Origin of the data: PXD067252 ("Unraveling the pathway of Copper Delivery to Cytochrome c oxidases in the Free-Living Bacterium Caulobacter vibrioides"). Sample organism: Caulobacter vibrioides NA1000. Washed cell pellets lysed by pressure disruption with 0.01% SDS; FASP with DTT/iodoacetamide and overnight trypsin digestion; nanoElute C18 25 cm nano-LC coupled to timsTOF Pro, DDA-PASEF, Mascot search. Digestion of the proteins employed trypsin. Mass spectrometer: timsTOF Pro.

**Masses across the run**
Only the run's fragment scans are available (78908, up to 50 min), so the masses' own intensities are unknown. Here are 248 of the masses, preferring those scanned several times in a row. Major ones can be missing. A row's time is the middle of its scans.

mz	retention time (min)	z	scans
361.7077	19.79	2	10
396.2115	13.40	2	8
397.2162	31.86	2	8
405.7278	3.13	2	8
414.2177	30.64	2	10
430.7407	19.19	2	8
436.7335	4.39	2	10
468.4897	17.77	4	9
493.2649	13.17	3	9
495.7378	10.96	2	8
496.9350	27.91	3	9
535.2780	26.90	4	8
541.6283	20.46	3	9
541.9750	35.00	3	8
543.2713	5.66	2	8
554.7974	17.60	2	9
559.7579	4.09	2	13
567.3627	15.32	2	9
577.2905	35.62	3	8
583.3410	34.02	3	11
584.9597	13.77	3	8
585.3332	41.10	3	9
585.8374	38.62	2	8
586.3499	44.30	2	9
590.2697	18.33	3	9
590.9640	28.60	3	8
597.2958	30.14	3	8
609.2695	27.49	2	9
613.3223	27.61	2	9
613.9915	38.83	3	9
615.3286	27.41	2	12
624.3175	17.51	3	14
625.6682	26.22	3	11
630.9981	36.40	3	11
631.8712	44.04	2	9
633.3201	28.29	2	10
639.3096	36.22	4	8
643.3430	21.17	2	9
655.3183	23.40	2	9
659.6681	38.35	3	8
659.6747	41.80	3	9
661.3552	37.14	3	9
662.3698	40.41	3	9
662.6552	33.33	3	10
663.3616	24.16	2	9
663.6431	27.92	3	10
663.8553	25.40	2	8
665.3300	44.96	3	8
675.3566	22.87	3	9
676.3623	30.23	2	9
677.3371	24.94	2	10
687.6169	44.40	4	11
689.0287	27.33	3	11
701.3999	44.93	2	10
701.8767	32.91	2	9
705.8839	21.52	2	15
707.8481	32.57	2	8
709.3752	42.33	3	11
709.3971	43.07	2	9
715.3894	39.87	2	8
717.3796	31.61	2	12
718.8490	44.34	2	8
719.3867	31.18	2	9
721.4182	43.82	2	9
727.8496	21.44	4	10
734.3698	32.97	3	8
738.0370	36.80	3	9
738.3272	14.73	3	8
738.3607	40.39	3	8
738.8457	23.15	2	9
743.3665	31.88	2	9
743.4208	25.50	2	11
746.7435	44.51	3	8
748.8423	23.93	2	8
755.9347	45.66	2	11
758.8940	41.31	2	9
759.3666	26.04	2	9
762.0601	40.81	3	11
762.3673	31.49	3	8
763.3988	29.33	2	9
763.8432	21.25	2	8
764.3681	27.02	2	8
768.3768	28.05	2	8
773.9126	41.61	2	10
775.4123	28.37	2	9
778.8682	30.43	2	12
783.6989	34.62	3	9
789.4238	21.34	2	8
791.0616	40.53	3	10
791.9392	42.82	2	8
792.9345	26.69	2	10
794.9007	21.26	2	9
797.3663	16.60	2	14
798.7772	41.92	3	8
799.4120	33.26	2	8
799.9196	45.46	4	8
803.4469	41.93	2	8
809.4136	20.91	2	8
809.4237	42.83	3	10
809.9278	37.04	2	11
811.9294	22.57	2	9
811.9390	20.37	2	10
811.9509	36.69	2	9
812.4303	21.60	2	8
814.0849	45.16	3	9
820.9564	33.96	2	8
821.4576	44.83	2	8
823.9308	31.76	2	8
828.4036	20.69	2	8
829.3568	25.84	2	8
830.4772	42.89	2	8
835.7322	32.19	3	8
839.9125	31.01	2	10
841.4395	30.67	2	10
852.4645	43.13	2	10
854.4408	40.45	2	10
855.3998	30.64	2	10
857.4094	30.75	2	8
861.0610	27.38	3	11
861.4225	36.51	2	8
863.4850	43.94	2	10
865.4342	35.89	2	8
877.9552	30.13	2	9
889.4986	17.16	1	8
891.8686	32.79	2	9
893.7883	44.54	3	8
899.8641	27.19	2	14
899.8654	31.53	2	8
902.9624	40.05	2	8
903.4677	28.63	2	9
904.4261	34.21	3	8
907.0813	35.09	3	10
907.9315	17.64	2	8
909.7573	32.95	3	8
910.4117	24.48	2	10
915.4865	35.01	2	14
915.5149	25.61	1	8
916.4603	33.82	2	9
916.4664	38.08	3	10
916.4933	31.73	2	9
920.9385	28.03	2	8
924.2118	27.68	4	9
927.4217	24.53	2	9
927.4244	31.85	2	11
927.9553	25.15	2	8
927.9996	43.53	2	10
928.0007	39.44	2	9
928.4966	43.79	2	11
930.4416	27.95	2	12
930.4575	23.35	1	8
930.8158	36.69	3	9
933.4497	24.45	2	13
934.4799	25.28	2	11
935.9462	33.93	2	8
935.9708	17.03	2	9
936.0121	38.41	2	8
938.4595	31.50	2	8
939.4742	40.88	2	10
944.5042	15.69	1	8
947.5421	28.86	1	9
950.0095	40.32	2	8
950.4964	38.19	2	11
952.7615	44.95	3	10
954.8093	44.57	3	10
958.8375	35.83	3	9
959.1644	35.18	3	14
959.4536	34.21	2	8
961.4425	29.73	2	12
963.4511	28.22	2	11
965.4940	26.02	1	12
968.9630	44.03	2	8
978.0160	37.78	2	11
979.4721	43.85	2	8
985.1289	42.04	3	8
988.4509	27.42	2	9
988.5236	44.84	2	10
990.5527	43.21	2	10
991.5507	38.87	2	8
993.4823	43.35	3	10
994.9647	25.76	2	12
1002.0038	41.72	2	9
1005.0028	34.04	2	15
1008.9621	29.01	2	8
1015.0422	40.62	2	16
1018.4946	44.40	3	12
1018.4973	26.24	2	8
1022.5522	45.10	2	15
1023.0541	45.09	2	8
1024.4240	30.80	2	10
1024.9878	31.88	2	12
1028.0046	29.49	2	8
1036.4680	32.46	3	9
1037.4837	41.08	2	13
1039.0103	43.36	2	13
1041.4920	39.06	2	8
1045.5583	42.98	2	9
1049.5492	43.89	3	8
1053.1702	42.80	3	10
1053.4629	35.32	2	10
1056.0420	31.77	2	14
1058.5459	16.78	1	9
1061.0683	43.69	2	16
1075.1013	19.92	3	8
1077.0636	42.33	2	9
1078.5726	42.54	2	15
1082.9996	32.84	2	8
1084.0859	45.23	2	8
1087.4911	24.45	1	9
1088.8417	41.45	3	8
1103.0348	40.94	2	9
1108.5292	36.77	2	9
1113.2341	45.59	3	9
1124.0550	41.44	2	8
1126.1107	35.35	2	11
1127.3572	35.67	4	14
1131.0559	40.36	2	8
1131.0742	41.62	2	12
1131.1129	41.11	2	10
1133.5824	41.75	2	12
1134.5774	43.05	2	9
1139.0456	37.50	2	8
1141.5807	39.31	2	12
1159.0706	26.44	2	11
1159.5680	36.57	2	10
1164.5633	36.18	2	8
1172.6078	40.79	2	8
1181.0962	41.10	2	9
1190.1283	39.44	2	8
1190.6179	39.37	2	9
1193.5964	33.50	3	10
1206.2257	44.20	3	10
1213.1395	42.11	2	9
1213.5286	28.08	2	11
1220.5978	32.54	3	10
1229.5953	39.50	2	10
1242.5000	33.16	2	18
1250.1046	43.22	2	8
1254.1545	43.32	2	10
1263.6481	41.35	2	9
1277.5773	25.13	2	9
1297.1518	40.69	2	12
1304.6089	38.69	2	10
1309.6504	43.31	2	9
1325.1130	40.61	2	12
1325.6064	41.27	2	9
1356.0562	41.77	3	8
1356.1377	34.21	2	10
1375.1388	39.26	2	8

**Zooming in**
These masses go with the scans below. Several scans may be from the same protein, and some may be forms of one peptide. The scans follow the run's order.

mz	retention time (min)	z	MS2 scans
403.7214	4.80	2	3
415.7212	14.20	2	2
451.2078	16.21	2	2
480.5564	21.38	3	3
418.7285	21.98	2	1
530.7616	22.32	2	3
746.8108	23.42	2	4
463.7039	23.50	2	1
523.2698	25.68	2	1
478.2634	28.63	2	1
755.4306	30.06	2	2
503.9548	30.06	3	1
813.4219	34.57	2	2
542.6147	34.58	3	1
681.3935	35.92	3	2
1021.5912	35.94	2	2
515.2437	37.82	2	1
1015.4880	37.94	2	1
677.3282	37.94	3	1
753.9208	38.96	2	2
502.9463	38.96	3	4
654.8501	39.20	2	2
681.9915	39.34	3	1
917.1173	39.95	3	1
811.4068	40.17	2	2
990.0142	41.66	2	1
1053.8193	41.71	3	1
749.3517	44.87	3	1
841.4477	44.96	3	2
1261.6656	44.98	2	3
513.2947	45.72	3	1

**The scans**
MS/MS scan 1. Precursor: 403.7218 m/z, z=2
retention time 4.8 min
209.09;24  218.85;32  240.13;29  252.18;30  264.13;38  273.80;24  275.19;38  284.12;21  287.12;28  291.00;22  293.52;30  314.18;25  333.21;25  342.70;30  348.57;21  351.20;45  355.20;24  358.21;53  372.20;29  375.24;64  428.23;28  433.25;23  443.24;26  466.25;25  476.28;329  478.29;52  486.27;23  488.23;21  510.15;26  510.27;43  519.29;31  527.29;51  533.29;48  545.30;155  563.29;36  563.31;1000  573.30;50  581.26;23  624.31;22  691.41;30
Candidate peptides: {"DKSTTVR": "98%"}
From: DNA gyrase subunit B (gyrB, B8GXQ0)
Explained peaks: y3-17 = 358.21; y3 = 375.24; y4 = 476.28; y5-18 = 545.30; y5 = 563.31; y6 = 691.41

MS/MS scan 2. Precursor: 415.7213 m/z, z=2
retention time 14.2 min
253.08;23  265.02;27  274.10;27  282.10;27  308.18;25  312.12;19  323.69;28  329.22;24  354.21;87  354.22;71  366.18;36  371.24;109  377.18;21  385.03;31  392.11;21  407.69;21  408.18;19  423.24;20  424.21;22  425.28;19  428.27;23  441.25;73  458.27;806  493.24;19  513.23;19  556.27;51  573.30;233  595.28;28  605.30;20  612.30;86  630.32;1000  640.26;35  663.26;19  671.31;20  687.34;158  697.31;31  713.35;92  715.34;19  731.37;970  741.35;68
Candidate peptides: {"VTGDSPVR": "99%"}
From: DNA gyrase subunit B (gyrB, B8GXQ0)
Explained peaks: int TGD = 274.10; y3-17 = 354.22; y7^2+ = 366.18; y3 = 371.24; y4-17 = 441.25; y4 = 458.27; y5-17 = 556.27; y5 = 573.30; y6-18 = 612.30; y6 = 630.32; y7-18 = 713.35; y7 = 731.37

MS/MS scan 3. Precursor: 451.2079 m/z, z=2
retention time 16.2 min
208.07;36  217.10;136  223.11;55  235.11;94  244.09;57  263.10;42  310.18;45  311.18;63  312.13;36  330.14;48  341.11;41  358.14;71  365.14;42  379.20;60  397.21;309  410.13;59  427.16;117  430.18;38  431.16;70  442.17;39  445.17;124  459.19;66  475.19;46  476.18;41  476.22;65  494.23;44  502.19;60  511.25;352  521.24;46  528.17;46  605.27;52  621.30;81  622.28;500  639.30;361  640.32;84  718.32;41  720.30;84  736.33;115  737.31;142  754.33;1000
Candidate peptides: {"FDQNSYK": "99%"}
From: DNA gyrase subunit B (gyrB, B8GXQ0)
Explained peaks: a2 = 235.11; int DQ = 244.09; b2 = 263.10; y2 = 310.18; int QNS-18 = 312.13; int QNS = 330.14; int DQN = 358.14; y3-18 = 379.20; y3 = 397.21; int DQNS = 445.17; y4-17 = 494.23; y4 = 511.25; y5-18 = 621.30; y5-17 = 622.28; y5 = 639.30; y6-18 = 736.33; y6-17 = 737.31; y6 = 754.33

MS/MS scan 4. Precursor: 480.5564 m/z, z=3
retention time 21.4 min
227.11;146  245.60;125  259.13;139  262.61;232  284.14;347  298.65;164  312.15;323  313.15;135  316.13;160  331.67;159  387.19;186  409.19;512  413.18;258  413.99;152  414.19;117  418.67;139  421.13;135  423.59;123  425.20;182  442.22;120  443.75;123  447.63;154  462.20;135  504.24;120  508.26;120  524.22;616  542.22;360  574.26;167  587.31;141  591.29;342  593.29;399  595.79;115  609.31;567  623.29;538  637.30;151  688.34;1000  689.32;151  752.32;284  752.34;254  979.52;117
Candidate peptides: {"DHRDVEPWEEK": "99%"}
From: DNA gyrase subunit B (gyrB, B8GXQ0)
Explained peaks: y2-17 = 259.13; b4^2+ = 262.61; int PW = 284.14; b5^2+ = 312.15; y3-18 = 387.19; b3 = 409.19; int EPW = 413.18; b7^2+ = 425.20; y10^3+ = 442.22; int HRDV = 508.26; b4 = 524.22; int EPWE = 542.22; y4 = 591.29; b5 = 623.29; y5 = 688.34; b6 = 752.32

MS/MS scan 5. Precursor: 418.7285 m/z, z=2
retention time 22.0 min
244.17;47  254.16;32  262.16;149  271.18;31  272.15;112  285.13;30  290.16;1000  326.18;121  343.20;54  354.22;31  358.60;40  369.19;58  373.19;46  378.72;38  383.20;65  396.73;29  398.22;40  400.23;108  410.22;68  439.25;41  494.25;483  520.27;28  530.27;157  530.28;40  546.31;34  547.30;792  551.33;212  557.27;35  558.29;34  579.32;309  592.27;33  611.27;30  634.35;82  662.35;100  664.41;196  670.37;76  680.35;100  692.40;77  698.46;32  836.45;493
Candidate peptides: {"RPEHAAR": "90%"}
From: Uncharacterized protein (CA606_18510, A0A290MW94)
Explained peaks: b2 = 254.16; b3 = 383.20; prec-17^2+ = 410.22; b4 = 520.27; a6 = 634.35; b6 = 662.35; y6 = 680.35; prec = 836.45

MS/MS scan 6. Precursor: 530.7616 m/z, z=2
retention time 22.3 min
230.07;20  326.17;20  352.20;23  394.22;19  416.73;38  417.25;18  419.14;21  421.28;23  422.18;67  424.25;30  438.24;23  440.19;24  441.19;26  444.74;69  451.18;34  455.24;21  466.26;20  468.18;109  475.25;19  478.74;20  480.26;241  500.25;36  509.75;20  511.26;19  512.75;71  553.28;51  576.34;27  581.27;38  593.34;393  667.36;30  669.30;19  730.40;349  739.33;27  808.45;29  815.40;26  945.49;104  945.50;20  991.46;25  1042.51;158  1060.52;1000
Candidate peptides: {"DGGTHLSAFR": "99%"}
From: DNA gyrase subunit B (gyrB, B8GXQ0)
Explained peaks: b3 = 230.07; int THL = 352.20; y8^2+ = 444.74; b5 = 468.18; y4 = 480.26; a6 = 553.28; b6 = 581.27; y5 = 593.34; y6 = 730.40; b8 = 739.33; y9 = 945.49; prec = 1060.52

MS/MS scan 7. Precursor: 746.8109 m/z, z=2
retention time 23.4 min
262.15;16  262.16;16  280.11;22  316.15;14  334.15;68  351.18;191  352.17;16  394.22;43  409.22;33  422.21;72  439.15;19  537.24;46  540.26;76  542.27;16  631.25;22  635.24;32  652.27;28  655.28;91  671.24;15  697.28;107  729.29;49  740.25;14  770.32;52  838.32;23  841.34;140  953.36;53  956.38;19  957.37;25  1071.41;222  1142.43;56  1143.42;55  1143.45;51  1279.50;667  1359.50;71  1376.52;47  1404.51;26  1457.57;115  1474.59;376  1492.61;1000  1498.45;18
Candidate peptides: {"VNHADDADDMFSR": "99%"}
From: DNA gyrase subunit B (gyrB, B8GXQ0)
Explained peaks: y2 = 262.15; b3-17 = 334.15; b3 = 351.18; y3 = 409.22; b4 = 422.21; int HADD = 439.15; b5 = 537.24; y4 = 540.26; y11-18^2+ = 631.25; b6-17 = 635.24; b6 = 652.27; y5 = 655.28; y12^2+ = 697.28; y6 = 770.32; b8 = 838.32; y7 = 841.34; b9 = 953.36; y8 = 956.38; y9 = 1071.41; y10 = 1142.43; y11 = 1279.50; y12-17 = 1376.52; prec = 1492.61

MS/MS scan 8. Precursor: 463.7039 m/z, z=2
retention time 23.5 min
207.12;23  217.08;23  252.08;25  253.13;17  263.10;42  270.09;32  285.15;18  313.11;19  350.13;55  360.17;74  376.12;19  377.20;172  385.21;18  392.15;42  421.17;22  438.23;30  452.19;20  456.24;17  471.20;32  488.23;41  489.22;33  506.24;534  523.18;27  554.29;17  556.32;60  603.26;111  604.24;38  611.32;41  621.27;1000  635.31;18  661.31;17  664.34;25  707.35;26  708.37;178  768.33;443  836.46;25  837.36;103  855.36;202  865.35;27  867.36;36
Candidate peptides: {"ASFDEMAR": "99%"}
From: Sec-independent protein translocase protein TatB (tatB, B8GX56)
Explained peaks: int FD = 263.10; int SFD = 350.13; y3-17 = 360.17; int DEM = 376.12; y3 = 377.20; b4 = 421.17; y4-18 = 488.23; y4 = 506.24; y5-18 = 603.26; y5-17 = 604.24; y5 = 621.27; y6 = 768.33; y7-18 = 837.36; y7 = 855.36

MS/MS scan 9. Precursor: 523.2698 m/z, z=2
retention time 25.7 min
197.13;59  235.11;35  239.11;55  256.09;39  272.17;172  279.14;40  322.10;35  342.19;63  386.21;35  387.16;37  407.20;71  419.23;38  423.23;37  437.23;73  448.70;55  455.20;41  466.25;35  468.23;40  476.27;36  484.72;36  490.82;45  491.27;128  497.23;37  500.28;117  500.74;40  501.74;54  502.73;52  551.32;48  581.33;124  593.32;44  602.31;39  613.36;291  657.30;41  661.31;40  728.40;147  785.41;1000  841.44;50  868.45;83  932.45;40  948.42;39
Candidate peptides: {"LM[Oxidation]GDLVEPR": "99%"}
From: DNA gyrase subunit B (gyrB, B8GXQ0)
Explained peaks: y2 = 272.17; prec-64^2+ = 491.27; y4 = 500.28; b6-64 = 581.33; y5 = 613.36; y6 = 728.40; y7 = 785.41; y8-64 = 868.45; y8 = 932.45

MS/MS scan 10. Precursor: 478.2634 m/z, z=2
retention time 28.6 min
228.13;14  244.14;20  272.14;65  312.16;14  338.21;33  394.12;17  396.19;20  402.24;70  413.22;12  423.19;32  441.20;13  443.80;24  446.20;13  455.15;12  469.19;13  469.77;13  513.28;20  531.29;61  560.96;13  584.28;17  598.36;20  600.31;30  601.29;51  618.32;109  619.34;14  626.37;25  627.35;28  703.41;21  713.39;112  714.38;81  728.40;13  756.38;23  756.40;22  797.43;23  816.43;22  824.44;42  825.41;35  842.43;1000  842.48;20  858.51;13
Candidate peptides: unassigned

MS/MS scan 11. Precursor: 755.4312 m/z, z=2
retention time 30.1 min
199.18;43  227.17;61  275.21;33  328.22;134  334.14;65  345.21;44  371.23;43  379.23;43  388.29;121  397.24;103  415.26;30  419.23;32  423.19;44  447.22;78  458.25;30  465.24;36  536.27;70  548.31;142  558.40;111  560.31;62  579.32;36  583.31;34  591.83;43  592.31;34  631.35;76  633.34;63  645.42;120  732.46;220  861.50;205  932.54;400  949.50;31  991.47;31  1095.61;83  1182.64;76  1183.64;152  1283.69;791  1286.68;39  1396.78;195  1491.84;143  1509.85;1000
Candidate peptides: {"IITSYAESSGILKK": "99%"}
From: DNA gyrase subunit B (gyrB, B8GXQ0)
Explained peaks: a2 = 199.18; b2 = 227.17; y2 = 275.21; b3 = 328.22; int SGIL = 371.23; y3 = 388.29; b4-18 = 397.24; b4 = 415.26; y9-17^2+ = 458.25; int ITSY = 465.24; y10^2+ = 548.31; y5 = 558.40; b5-18 = 560.31; y11-17^2+ = 583.31; y11^2+ = 591.83; b6-18 = 631.35; y12-18^2+ = 633.34; y6 = 645.42; y7 = 732.46; y8 = 861.50; y9 = 932.54; b10-18 = 991.47; y10 = 1095.61; y11 = 1182.64; y12 = 1283.69; y13 = 1396.78; prec = 1509.85

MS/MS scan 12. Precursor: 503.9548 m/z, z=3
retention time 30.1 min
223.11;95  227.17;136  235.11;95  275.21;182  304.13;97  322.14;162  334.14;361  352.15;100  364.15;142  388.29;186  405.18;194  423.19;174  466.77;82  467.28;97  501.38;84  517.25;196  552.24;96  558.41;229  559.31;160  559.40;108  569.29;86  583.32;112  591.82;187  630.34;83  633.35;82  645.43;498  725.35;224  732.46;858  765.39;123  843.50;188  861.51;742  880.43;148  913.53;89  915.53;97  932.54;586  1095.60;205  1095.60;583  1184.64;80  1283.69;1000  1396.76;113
Same neutral mass as scan 11, in a different charge state and at about the same time. Shared peaks include scan 11's y6, y7, y8, y9, y10, y11^2+, y12 and y13.
Candidate peptides: {"IITSYAESSGILKK": "99%"}
From: DNA gyrase subunit B (gyrB, B8GXQ0)
Explained peaks: b2 = 227.17; int YA = 235.11; y2 = 275.21; int TSY-18 = 334.14; int TSY = 352.15; y3 = 388.29; int TSYA = 423.19; y9^2+ = 466.77; y9^2+ isotope = 467.28; y4 = 501.38; y5 = 558.41; y11^2+ = 591.82; y12-18^2+ = 633.35; y6 = 645.43; y7 = 732.46; y8-18 = 843.50; y8 = 861.51; y9-17 = 915.53; y9 = 932.54; y10 = 1095.60; y12 = 1283.69; y13 = 1396.76

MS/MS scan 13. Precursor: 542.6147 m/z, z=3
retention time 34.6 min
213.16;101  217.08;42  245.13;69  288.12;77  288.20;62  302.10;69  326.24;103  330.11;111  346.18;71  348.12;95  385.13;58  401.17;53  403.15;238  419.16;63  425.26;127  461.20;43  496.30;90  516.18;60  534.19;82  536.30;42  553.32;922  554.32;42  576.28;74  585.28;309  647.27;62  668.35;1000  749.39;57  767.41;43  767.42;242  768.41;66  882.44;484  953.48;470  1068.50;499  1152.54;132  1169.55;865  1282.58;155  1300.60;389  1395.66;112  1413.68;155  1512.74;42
Candidate peptides: {"IVLMTDADVDGAHIR": "99%"}
From: DNA gyrase subunit B (gyrB, B8GXQ0)
Explained peaks: b2 = 213.16; int LM = 245.13; int TDA = 288.12; y2 = 288.20; int DAD = 302.10; b3 = 326.24; int MTD-18 = 330.11; int LMT = 346.18; int MTD = 348.12; int DADV = 401.17; int TDAD = 403.15; int MTDA = 419.16; y3 = 425.26; int LMTD = 461.20; y4 = 496.30; y5-17 = 536.30; y5 = 553.32; y11-18^2+ = 576.28; y11^2+ = 585.28; y6 = 668.35; y7 = 767.42; y8 = 882.44; y9 = 953.48; y10 = 1068.50; y11 = 1169.55; y12-18 = 1282.58; y12 = 1300.60; y13-18 = 1395.66; y13 = 1413.68; y14 = 1512.74

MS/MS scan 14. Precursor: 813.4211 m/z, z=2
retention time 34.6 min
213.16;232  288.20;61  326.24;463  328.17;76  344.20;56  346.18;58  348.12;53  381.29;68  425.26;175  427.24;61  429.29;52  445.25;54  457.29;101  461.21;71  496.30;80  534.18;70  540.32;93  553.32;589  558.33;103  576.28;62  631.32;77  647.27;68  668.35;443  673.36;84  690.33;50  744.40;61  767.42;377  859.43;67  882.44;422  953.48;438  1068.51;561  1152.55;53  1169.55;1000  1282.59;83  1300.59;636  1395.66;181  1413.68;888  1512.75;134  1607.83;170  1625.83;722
Same neutral mass as scan 13, at another charge and at about the same time. The peaks in common include that scan's y7, y8, y9, y10, y11, y12, y13 and y14.
Candidate peptides: {"IVLMTDADVDGAHIR": "99%"}
From: DNA gyrase subunit B (gyrB, B8GXQ0)
Explained peaks: b2 = 213.16; y2 = 288.20; b3 = 326.24; int LMT-18 = 328.17; int VLM = 344.20; int LMT = 346.18; int MTD = 348.12; y3 = 425.26; a4 = 429.29; int VLMT = 445.25; b4 = 457.29; int LMTD = 461.21; y4 = 496.30; b5-18 = 540.32; y5 = 553.32; b5 = 558.33; y11-18^2+ = 576.28; y6 = 668.35; b6 = 673.36; b7 = 744.40; y7 = 767.42; b8 = 859.43; y8 = 882.44; y9 = 953.48; y10 = 1068.51; y11 = 1169.55; y12-18 = 1282.59; y12 = 1300.59; y13-18 = 1395.66; y13 = 1413.68; y14 = 1512.75; prec = 1625.83

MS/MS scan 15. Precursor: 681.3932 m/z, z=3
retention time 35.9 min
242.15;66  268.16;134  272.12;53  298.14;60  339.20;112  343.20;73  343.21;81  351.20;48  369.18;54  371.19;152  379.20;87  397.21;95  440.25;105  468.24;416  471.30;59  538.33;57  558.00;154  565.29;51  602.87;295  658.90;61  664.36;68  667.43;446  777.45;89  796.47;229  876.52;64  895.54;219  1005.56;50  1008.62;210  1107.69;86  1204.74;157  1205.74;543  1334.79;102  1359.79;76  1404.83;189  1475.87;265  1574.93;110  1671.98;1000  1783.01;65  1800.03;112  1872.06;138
Candidate peptides: {"AVAEPVAAEPVLVEPVKAPR": "99%"}
From: Sec-independent protein translocase protein TatB (tatB, B8GX56)
Explained peaks: b3 = 242.15; int PVA = 268.16; int AAE = 272.12; int AEP = 298.14; int PVAA = 339.20; a4 = 343.20; y3 = 343.21; int AAEP = 369.18; b4 = 371.19; int VAEP = 397.21; a5 = 440.25; b5 = 468.24; y4 = 471.30; int PVLVE = 538.33; int PVAAEP = 565.29; y11^2+ = 602.87; y6 = 667.43; y7 = 796.47; y8 = 895.54; y9 = 1008.62; y10 = 1107.69; y11 = 1204.74; y13 = 1404.83; y14 = 1475.87; y15 = 1574.93; y16 = 1671.98; y17-18 = 1783.01; y18 = 1872.06

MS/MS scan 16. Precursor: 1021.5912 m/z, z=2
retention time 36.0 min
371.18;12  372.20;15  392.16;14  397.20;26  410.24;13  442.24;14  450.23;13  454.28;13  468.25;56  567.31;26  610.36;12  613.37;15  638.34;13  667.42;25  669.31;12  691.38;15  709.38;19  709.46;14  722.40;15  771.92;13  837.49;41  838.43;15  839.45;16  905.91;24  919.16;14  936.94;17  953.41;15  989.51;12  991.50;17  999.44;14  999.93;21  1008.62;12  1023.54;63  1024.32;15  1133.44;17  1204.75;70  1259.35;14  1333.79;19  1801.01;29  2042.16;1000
The same neutral mass as scan 15, at another charge and at about the same time. Recurring here: that scan's b5, y6, y9 and y11.
Candidate peptides: {"AVAEPVAAEPVLVEPVKAPR": "90%"}
From: Sec-independent protein translocase protein TatB (tatB, B8GX56)
Explained peaks: b5-18 = 450.23; y4-17 = 454.28; b5 = 468.25; b6 = 567.31; b7 = 638.34; y6 = 667.42; b8-18 = 691.38; b8 = 709.38; b9 = 838.43; y9 = 1008.62; y11 = 1204.75; y12 = 1333.79; y17 = 1801.01; prec = 2042.16

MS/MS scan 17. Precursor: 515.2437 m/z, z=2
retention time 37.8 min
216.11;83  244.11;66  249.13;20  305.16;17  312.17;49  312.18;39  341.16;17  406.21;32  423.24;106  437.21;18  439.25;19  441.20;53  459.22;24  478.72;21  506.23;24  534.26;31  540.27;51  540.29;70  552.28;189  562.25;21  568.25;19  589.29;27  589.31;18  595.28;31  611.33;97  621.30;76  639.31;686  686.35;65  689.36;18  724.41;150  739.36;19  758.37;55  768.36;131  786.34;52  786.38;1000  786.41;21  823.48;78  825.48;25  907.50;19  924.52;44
Candidate peptides: {"GWFSETFR": "99%"}
From: dTDP-4-dehydrorhamnose 3,5-epimerase (CCNA_03748, A0A0H3CD10)
Explained peaks: a2 = 216.11; b2 = 244.11; int TF = 249.13; y2-17 = 305.16; y3-17 = 406.21; y3 = 423.24; prec-18^2+ = 506.23; y4-18 = 534.26; y4 = 552.28; y5-18 = 621.30; y5 = 639.31; y6-18 = 768.36; y6 = 786.38

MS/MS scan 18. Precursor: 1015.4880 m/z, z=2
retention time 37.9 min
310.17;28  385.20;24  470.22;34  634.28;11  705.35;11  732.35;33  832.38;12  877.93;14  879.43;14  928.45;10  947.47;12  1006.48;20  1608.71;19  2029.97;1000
Candidate peptides: {"GFAHGYVTLSDAC[Carbamidomethyl]EVLYK": "60%"}
From: dTDP-4-dehydrorhamnose 3,5-epimerase (CCNA_03748, A0A0H3CD10), if the peptide is right
Explained peaks: y2 = 310.17; b5 = 470.22; b7 = 732.35; y15^2+ = 877.93; b9-18 = 928.45; prec-18^2+ = 1006.48; prec = 2029.97

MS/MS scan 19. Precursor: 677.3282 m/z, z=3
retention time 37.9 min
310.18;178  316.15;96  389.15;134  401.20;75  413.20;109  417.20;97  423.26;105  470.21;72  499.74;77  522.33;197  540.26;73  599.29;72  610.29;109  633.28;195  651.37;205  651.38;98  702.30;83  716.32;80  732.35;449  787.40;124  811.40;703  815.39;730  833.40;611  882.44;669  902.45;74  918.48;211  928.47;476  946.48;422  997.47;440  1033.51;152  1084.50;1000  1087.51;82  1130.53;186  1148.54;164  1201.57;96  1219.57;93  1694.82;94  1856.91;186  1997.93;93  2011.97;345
Candidate peptides: {"GFAHGYVTLSDAC[Carbamidomethyl]EVLYK": "99%"}
From: dTDP-4-dehydrorhamnose 3,5-epimerase (CCNA_03748, A0A0H3CD10)
Explained peaks: y2 = 310.18; int LSD = 316.15; int C[Carbamidomethyl]EV = 389.15; b4 = 413.20; b8^2+ = 417.20; y3 = 423.26; b5 = 470.21; y4 = 522.33; y10^2+ = 599.29; b12^2+ = 610.29; b6 = 633.28; y5 = 651.37; b7 = 732.35; y6 = 811.40; b8-18 = 815.39; b8 = 833.40; y7 = 882.44; a9 = 918.48; b9-18 = 928.47; b9 = 946.48; y8 = 997.47; b10 = 1033.51; y9 = 1084.50; b11-18 = 1130.53; b11 = 1148.54; b12-18 = 1201.57; b12 = 1219.57

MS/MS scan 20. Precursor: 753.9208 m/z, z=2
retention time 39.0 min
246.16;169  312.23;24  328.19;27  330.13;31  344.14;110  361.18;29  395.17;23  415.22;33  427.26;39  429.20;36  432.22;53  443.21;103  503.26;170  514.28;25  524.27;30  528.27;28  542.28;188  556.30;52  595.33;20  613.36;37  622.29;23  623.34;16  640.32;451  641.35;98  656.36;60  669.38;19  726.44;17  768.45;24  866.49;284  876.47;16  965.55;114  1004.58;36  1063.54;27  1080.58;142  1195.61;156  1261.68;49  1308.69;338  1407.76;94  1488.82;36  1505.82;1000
Candidate peptides: {"VVLDDVLLHAADAR": "99%"}
From: DNA gyrase subunit B (gyrB, B8GXQ0)
Explained peaks: y2 = 246.16; b3 = 312.23; int VLD = 328.19; int DDV = 330.13; int LDD = 344.14; y3 = 361.18; int HAAD = 395.17; b4 = 427.26; y4 = 432.22; int VLDD = 443.21; y5 = 503.26; a5 = 514.28; b5-18 = 524.27; b5 = 542.28; a6 = 613.36; b6-18 = 623.34; y6 = 640.32; b6 = 641.35; y8 = 866.49; y9 = 965.55; b9 = 1004.58; y10 = 1080.58; y11 = 1195.61; b12 = 1261.68; y12 = 1308.69; y13 = 1407.76

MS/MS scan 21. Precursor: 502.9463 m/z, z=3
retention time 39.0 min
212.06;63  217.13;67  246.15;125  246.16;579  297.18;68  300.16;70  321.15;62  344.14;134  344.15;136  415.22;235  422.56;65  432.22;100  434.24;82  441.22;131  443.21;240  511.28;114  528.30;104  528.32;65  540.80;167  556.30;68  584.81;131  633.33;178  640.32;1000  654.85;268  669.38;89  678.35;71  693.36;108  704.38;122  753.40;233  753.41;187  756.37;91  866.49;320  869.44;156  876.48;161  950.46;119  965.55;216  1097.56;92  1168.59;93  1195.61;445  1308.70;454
Same neutral mass as scan 20, in a different charge state and at about the same time. Shared peaks include scan 20's y2, y4, y6, y8, y9, y11 and y12.
Candidate peptides: {"VVLDDVLLHAADAR": "99%"}
From: DNA gyrase subunit B (gyrB, B8GXQ0)
Explained peaks: y2 = 246.16; int LDD = 344.15; y4 = 432.22; int VLDD = 443.21; y10^2+ = 540.80; y6 = 640.32; y12^2+ = 654.85; y13^2+ = 704.38; y7 = 753.40; y8 = 866.49; y9 = 965.55; y11 = 1195.61; y12 = 1308.70

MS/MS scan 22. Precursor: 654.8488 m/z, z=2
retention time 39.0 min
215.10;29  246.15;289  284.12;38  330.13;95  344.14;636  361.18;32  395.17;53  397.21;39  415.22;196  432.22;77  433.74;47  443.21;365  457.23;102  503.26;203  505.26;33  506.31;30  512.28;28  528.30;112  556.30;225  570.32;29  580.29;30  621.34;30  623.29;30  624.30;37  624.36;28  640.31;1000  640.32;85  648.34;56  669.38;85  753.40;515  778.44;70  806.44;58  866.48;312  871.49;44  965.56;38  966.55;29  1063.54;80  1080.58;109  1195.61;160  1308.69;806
Relative to scan 21, this peptide measures about 198.13 Da lighter. Recurring here: scan 21's y2, y4, y6, y7, y8, y9 and y11.
Candidate peptides: {"LDDVLLHAADAR": "99%"}
From: DNA gyrase subunit B (gyrB, B8GXQ0)
Explained peaks: int DV = 215.10; y2 = 246.15; int DDV = 330.13; b3 = 344.14; y3 = 361.18; a4 = 415.22; y4 = 432.22; y8^2+ = 433.74; b4 = 443.21; y5 = 503.26; a5 = 528.30; b5 = 556.30; y6-17 = 623.29; y6 = 640.32; b6 = 669.38; y7 = 753.40; a7 = 778.44; b7 = 806.44; y8 = 866.48; y9 = 965.56; b10 = 1063.54; y10 = 1080.58; y11 = 1195.61; prec = 1308.69

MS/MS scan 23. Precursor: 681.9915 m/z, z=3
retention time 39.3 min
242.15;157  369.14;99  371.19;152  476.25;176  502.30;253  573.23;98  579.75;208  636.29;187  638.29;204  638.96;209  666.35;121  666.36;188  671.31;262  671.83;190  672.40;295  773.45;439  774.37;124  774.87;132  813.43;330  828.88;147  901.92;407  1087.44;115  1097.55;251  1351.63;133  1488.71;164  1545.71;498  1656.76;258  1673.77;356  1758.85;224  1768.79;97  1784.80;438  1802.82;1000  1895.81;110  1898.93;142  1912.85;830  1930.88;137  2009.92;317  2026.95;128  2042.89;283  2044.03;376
Candidate peptides: {"LQEQGFEDFHFYTLNR": "99%"}
From: Methylenetetrahydrofolate reductase (CCNA_02224, A0A0H3C9A8)
Explained peaks: b2 = 242.15; b3 = 371.19; y5 = 666.36; y10^2+ = 671.31; y6 = 813.43; y13-17^2+ = 828.88; y14^2+ = 901.92; y8 = 1097.55; y11 = 1488.71; y12 = 1545.71; y13-17 = 1656.76; y13 = 1673.77; y14-18 = 1784.80; y14 = 1802.82; y15-18 = 1912.85; y15 = 1930.88

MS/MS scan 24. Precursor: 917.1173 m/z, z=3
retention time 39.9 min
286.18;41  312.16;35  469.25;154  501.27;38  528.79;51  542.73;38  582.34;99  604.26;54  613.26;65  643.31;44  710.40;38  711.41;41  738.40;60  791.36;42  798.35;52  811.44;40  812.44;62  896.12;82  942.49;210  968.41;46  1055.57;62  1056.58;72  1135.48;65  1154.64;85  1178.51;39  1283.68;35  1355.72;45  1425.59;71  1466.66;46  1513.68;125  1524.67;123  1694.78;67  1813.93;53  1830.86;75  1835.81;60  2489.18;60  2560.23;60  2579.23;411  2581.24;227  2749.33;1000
Candidate peptides: {"GIPVDM[Oxidation]HEGEGVSAAEVIMTQLHAGGK": "90%"}
From: DNA gyrase subunit B (gyrB, B8GXQ0)
Explained peaks: int PVD = 312.16; y5 = 469.25; y6 = 582.34; y7 = 710.40; b16^2+ = 798.35; y8 = 811.44; y9 = 942.49; y10 = 1055.57; y10 isotope = 1056.58; y11 = 1154.64; y12 = 1283.68; b15 = 1466.66; b17 = 1694.78; b24 = 2489.18; y25 = 2579.23; prec = 2749.33

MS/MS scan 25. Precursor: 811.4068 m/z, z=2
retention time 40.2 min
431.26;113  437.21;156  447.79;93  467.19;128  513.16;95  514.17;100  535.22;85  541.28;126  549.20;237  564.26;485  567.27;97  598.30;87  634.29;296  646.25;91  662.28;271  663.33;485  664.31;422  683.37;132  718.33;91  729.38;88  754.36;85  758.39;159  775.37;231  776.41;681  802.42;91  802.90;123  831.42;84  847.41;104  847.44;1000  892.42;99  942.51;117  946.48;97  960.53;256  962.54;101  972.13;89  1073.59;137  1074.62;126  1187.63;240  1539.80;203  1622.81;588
Candidate peptides: {"M[Oxidation]TGQDLLALVQTC[Carbamidomethyl]R": "90%"}
From: DNA gyrase subunit B (gyrB, B8GXQ0)
Explained peaks: b5 = 549.20; y4 = 564.26; a6 = 634.29; b6 = 662.28; y5 = 663.33; y13-17^2+ = 729.38; b7 = 775.37; y6 = 776.41; prec-17^2+ = 802.90; y7 = 847.44; y8 = 960.53

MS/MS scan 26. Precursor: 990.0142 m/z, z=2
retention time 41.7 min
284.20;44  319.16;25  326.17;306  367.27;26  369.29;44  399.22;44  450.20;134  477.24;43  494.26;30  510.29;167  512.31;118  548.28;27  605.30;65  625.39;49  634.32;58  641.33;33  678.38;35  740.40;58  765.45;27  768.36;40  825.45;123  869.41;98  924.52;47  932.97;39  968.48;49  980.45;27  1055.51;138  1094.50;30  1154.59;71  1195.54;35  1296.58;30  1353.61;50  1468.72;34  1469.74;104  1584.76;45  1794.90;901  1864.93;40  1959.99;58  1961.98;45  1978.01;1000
Candidate peptides: {"LAPLDPAFVSVTYGAGGSTR": "99%"}
From: Methylenetetrahydrofolate reductase (CCNA_02224, A0A0H3C9A8)
Explained peaks: int PLD = 326.17; y5 = 477.24; int PLDPA = 494.26; b5 = 510.29; y6 = 548.28; y7 = 605.30; int PLDPAF = 641.33; b7 = 678.38; y8 = 768.36; b8 = 825.45; y9 = 869.41; b9 = 924.52; y10 = 968.48; y11 = 1055.51; y12 = 1154.59; y15 = 1469.74; y16 = 1584.76; y18 = 1794.90
Another precursor seems to contribute: IIGIDLGTTNSC[Carbamidomethyl]VAIMDGK (2+, m/z 989.50): b3 = 284.20; y3 = 319.16; y4 = 450.20; b5 = 512.31; b6 = 625.39; y6 = 634.32; y9 = 980.45; y10 = 1094.50; y11 = 1195.54; y12 = 1296.58; y13 = 1353.61

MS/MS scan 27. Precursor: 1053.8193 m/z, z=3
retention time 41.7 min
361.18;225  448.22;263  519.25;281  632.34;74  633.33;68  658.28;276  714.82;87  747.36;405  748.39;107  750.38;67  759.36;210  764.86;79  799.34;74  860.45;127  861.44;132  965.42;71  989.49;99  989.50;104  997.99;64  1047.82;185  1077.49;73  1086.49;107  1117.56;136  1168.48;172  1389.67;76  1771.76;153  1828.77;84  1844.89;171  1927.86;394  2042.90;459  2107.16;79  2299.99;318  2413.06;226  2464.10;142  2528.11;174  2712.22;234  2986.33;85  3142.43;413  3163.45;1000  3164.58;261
Candidate peptides: {"YLKDDAEM[Oxidation]DAFLVDEGVDGAELDLASGER": "99%"}
From: DNA gyrase subunit B (gyrB, B8GXQ0)
Explained peaks: y3 = 361.18; y4 = 448.22; y5 = 519.25; y6 = 632.34; b11^2+ = 658.28; b12^2+ = 714.82; y7 = 747.36; y15^2+ = 759.36; y8 = 860.45; y9 = 989.49; prec-18^3+ = 1047.82; y11 = 1117.56; b10 = 1168.48; b15 = 1771.76; b16 = 1828.77; y18 = 1844.89; b17 = 1927.86; b18 = 2042.90; b21 = 2299.99; b22 = 2413.06; b23-64 = 2464.10; b23 = 2528.11; b25 = 2712.22

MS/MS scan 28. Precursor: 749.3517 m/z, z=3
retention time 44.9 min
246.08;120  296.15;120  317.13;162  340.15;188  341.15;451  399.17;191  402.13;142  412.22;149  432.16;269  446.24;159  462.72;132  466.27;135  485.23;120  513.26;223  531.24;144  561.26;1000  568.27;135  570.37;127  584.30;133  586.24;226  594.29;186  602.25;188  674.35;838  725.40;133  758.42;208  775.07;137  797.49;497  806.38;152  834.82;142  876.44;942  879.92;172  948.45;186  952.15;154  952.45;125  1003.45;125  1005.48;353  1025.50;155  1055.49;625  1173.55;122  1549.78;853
Candidate peptides: {"GLGEMNPDQLWETTLDAEAR": "90%"}
From: DNA gyrase subunit B (gyrB, B8GXQ0)
Explained peaks: int PDQ = 341.15; y4 = 446.24; y5 = 561.26; b6 = 602.25; y6 = 674.35; y8 = 876.44; y15^2+ = 879.92; y9 = 1005.48; b10 = 1055.49; y10-18 = 1173.55

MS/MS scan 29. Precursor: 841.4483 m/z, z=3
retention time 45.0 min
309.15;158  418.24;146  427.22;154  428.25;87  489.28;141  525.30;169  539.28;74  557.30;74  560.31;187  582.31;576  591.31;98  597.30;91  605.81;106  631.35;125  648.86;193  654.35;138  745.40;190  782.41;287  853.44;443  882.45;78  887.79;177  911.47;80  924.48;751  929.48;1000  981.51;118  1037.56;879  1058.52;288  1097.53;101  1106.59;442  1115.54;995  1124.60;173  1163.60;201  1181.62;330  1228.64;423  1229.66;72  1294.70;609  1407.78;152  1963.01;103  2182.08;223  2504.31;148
Candidate peptides: {"APATAIEQAALSGLLGESPNAAAAATR": "98%"}
From: DNA gyrase subunit B (gyrB, B8GXQ0)
Explained peaks: y4 = 418.24; y5 = 489.28; b6 = 525.30; y6 = 560.31; y13-18^2+ = 605.81; y7 = 631.35; b7 = 654.35; y8 = 745.40; b8 = 782.41; b9 = 853.44; y10-18 = 911.47; b10 = 924.48; y10 = 929.48; b11 = 1037.56; y11 = 1058.52; y12-18 = 1097.53; b12-18 = 1106.59; y12 = 1115.54; b12 = 1124.60; b13-18 = 1163.60; b13 = 1181.62; y13 = 1228.64; b14 = 1294.70; b15 = 1407.78; b21 = 1963.01

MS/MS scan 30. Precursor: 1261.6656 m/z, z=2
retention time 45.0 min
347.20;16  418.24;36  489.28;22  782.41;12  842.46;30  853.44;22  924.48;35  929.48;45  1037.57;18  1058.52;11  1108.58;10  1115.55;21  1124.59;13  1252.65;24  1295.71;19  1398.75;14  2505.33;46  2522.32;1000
The same neutral mass as scan 29, at another charge and at about the same time. Recurring here: scan 29's b10, b11, b12, y4, y5, y10, y11 and y12.
Candidate peptides: {"APATAIEQAALSGLLGESPNAAAAATR": "90%"}
From: DNA gyrase subunit B (gyrB, B8GXQ0)
Explained peaks: y3 = 347.20; y4 = 418.24; y5 = 489.28; b8 = 782.41; y9 = 842.46; b9 = 853.44; b10 = 924.48; y10 = 929.48; b11 = 1037.57; y11 = 1058.52; y12 = 1115.55; b12 = 1124.59; prec-18^2+ = 1252.65; y15 = 1398.75; prec = 2522.32

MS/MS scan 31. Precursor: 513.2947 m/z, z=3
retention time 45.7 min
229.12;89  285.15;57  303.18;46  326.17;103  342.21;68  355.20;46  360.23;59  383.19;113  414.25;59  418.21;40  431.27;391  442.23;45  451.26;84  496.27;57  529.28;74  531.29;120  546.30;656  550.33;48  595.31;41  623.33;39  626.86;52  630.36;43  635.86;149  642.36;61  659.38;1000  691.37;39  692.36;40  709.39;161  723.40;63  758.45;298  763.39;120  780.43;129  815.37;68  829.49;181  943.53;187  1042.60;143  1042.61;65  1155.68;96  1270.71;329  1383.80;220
Candidate peptides: {"GPLDLVNAVLDAGRK": "99%"}
From: DNA gyrase subunit B (gyrB, B8GXQ0)
Explained peaks: int LD = 229.12; int VNA = 285.15; int PLD = 326.17; a4 = 355.20; y3 = 360.23; b4 = 383.19; y4-17 = 414.25; y4 = 431.27; int DLVN = 442.23; b5 = 496.27; y5-17 = 529.28; y5 = 546.30; y12^2+ = 635.86; y6-17 = 642.36; y6 = 659.38; b7-18 = 691.37; b7-17 = 692.36; b7 = 709.39; y7 = 758.45; b8-17 = 763.39; b8 = 780.43; y8 = 829.49; y9 = 943.53; y10 = 1042.60; y11 = 1155.68; y12 = 1270.71; y13 = 1383.80

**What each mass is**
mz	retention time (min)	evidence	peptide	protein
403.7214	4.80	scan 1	DKSTTVR	gyrB
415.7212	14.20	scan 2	VTGDSPVR	gyrB
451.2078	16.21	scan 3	FDQNSYK	gyrB
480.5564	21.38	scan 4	DHRDVEPWEEK	gyrB
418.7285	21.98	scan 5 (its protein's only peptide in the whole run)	RPEHAAR	Uncharacterized protein (A0A290MW94) (rests on one peptide)
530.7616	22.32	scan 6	DGGTHLSAFR	gyrB
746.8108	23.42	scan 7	VNHADDADDMFSR	gyrB
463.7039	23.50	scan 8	ASFDEMAR	tatB
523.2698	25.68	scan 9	LM[Oxidation]GDLVEPR	gyrB
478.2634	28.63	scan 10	unknown	-
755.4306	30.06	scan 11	IITSYAESSGILKK	gyrB
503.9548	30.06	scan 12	IITSYAESSGILKK	gyrB
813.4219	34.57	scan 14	IVLMTDADVDGAHIR	gyrB
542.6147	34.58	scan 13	IVLMTDADVDGAHIR	gyrB
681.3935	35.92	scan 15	AVAEPVAAEPVLVEPVKAPR	tatB
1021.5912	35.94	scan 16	AVAEPVAAEPVLVEPVKAPR	tatB
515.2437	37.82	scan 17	GWFSETFR	dTDP-4-dehydrorhamnose 3,5-epimerase (A0A0H3CD10)
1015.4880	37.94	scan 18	GFAHGYVTLSDAC[Carbamidomethyl]EVLYK (uncertain)	dTDP-4-dehydrorhamnose 3,5-epimerase (A0A0H3CD10), if the peptide is right
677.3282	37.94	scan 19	GFAHGYVTLSDAC[Carbamidomethyl]EVLYK	dTDP-4-dehydrorhamnose 3,5-epimerase (A0A0H3CD10)
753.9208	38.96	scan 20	VVLDDVLLHAADAR	gyrB
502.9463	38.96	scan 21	VVLDDVLLHAADAR	gyrB
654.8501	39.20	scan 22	LDDVLLHAADAR	gyrB
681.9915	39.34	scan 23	LQEQGFEDFHFYTLNR	Methylenetetrahydrofolate reductase (A0A0H3C9A8)
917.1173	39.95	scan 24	GIPVDM[Oxidation]HEGEGVSAAEVIMTQLHAGGK	gyrB
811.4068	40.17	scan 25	M[Oxidation]TGQDLLALVQTC[Carbamidomethyl]R	gyrB
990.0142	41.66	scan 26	LAPLDPAFVSVTYGAGGSTR	Methylenetetrahydrofolate reductase (A0A0H3C9A8)
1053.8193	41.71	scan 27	YLKDDAEM[Oxidation]DAFLVDEGVDGAELDLASGER	gyrB
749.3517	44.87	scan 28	GLGEMNPDQLWETTLDAEAR	gyrB
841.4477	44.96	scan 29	APATAIEQAALSGLLGESPNAAAAATR	gyrB
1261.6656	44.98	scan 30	APATAIEQAALSGLLGESPNAAAAATR	gyrB
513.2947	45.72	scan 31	GPLDLVNAVLDAGRK	gyrB

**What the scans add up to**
- Scans 1, 2, 3, 4, 6, 7, 9, 11, 12, 13, 14, 20, 21, 22, 24, 25, 27, 28, 29, 30 and 31: 17 peptides of DNA gyrase subunit B (gyrB, B8GXQ0). These scans cover residues 82-115, 161-168, 222-232, 294-303, 309-322, 510-524, 562-604, 617-643, 677-690, 713-734, 743-762 and 769-790 of its 805 residues.
- Scans 8, 15 and 16: 2 peptides of Sec-independent protein translocase protein TatB (tatB, B8GX56). These scans cover residues 49-56 and 144-163 of its 200 residues.
- Scans 17 and 19: 2 peptides of dTDP-4-dehydrorhamnose 3,5-epimerase (CCNA_03748, A0A0H3CD10). These scans cover residues 24-31 and 116-133 of its 185 residues. Scan 18 may belong here too.
- Scans 23 and 26: 2 peptides of Methylenetetrahydrofolate reductase (CCNA_02224, A0A0H3C9A8). These scans cover residues 48-67 and 274-289 of its 314 residues.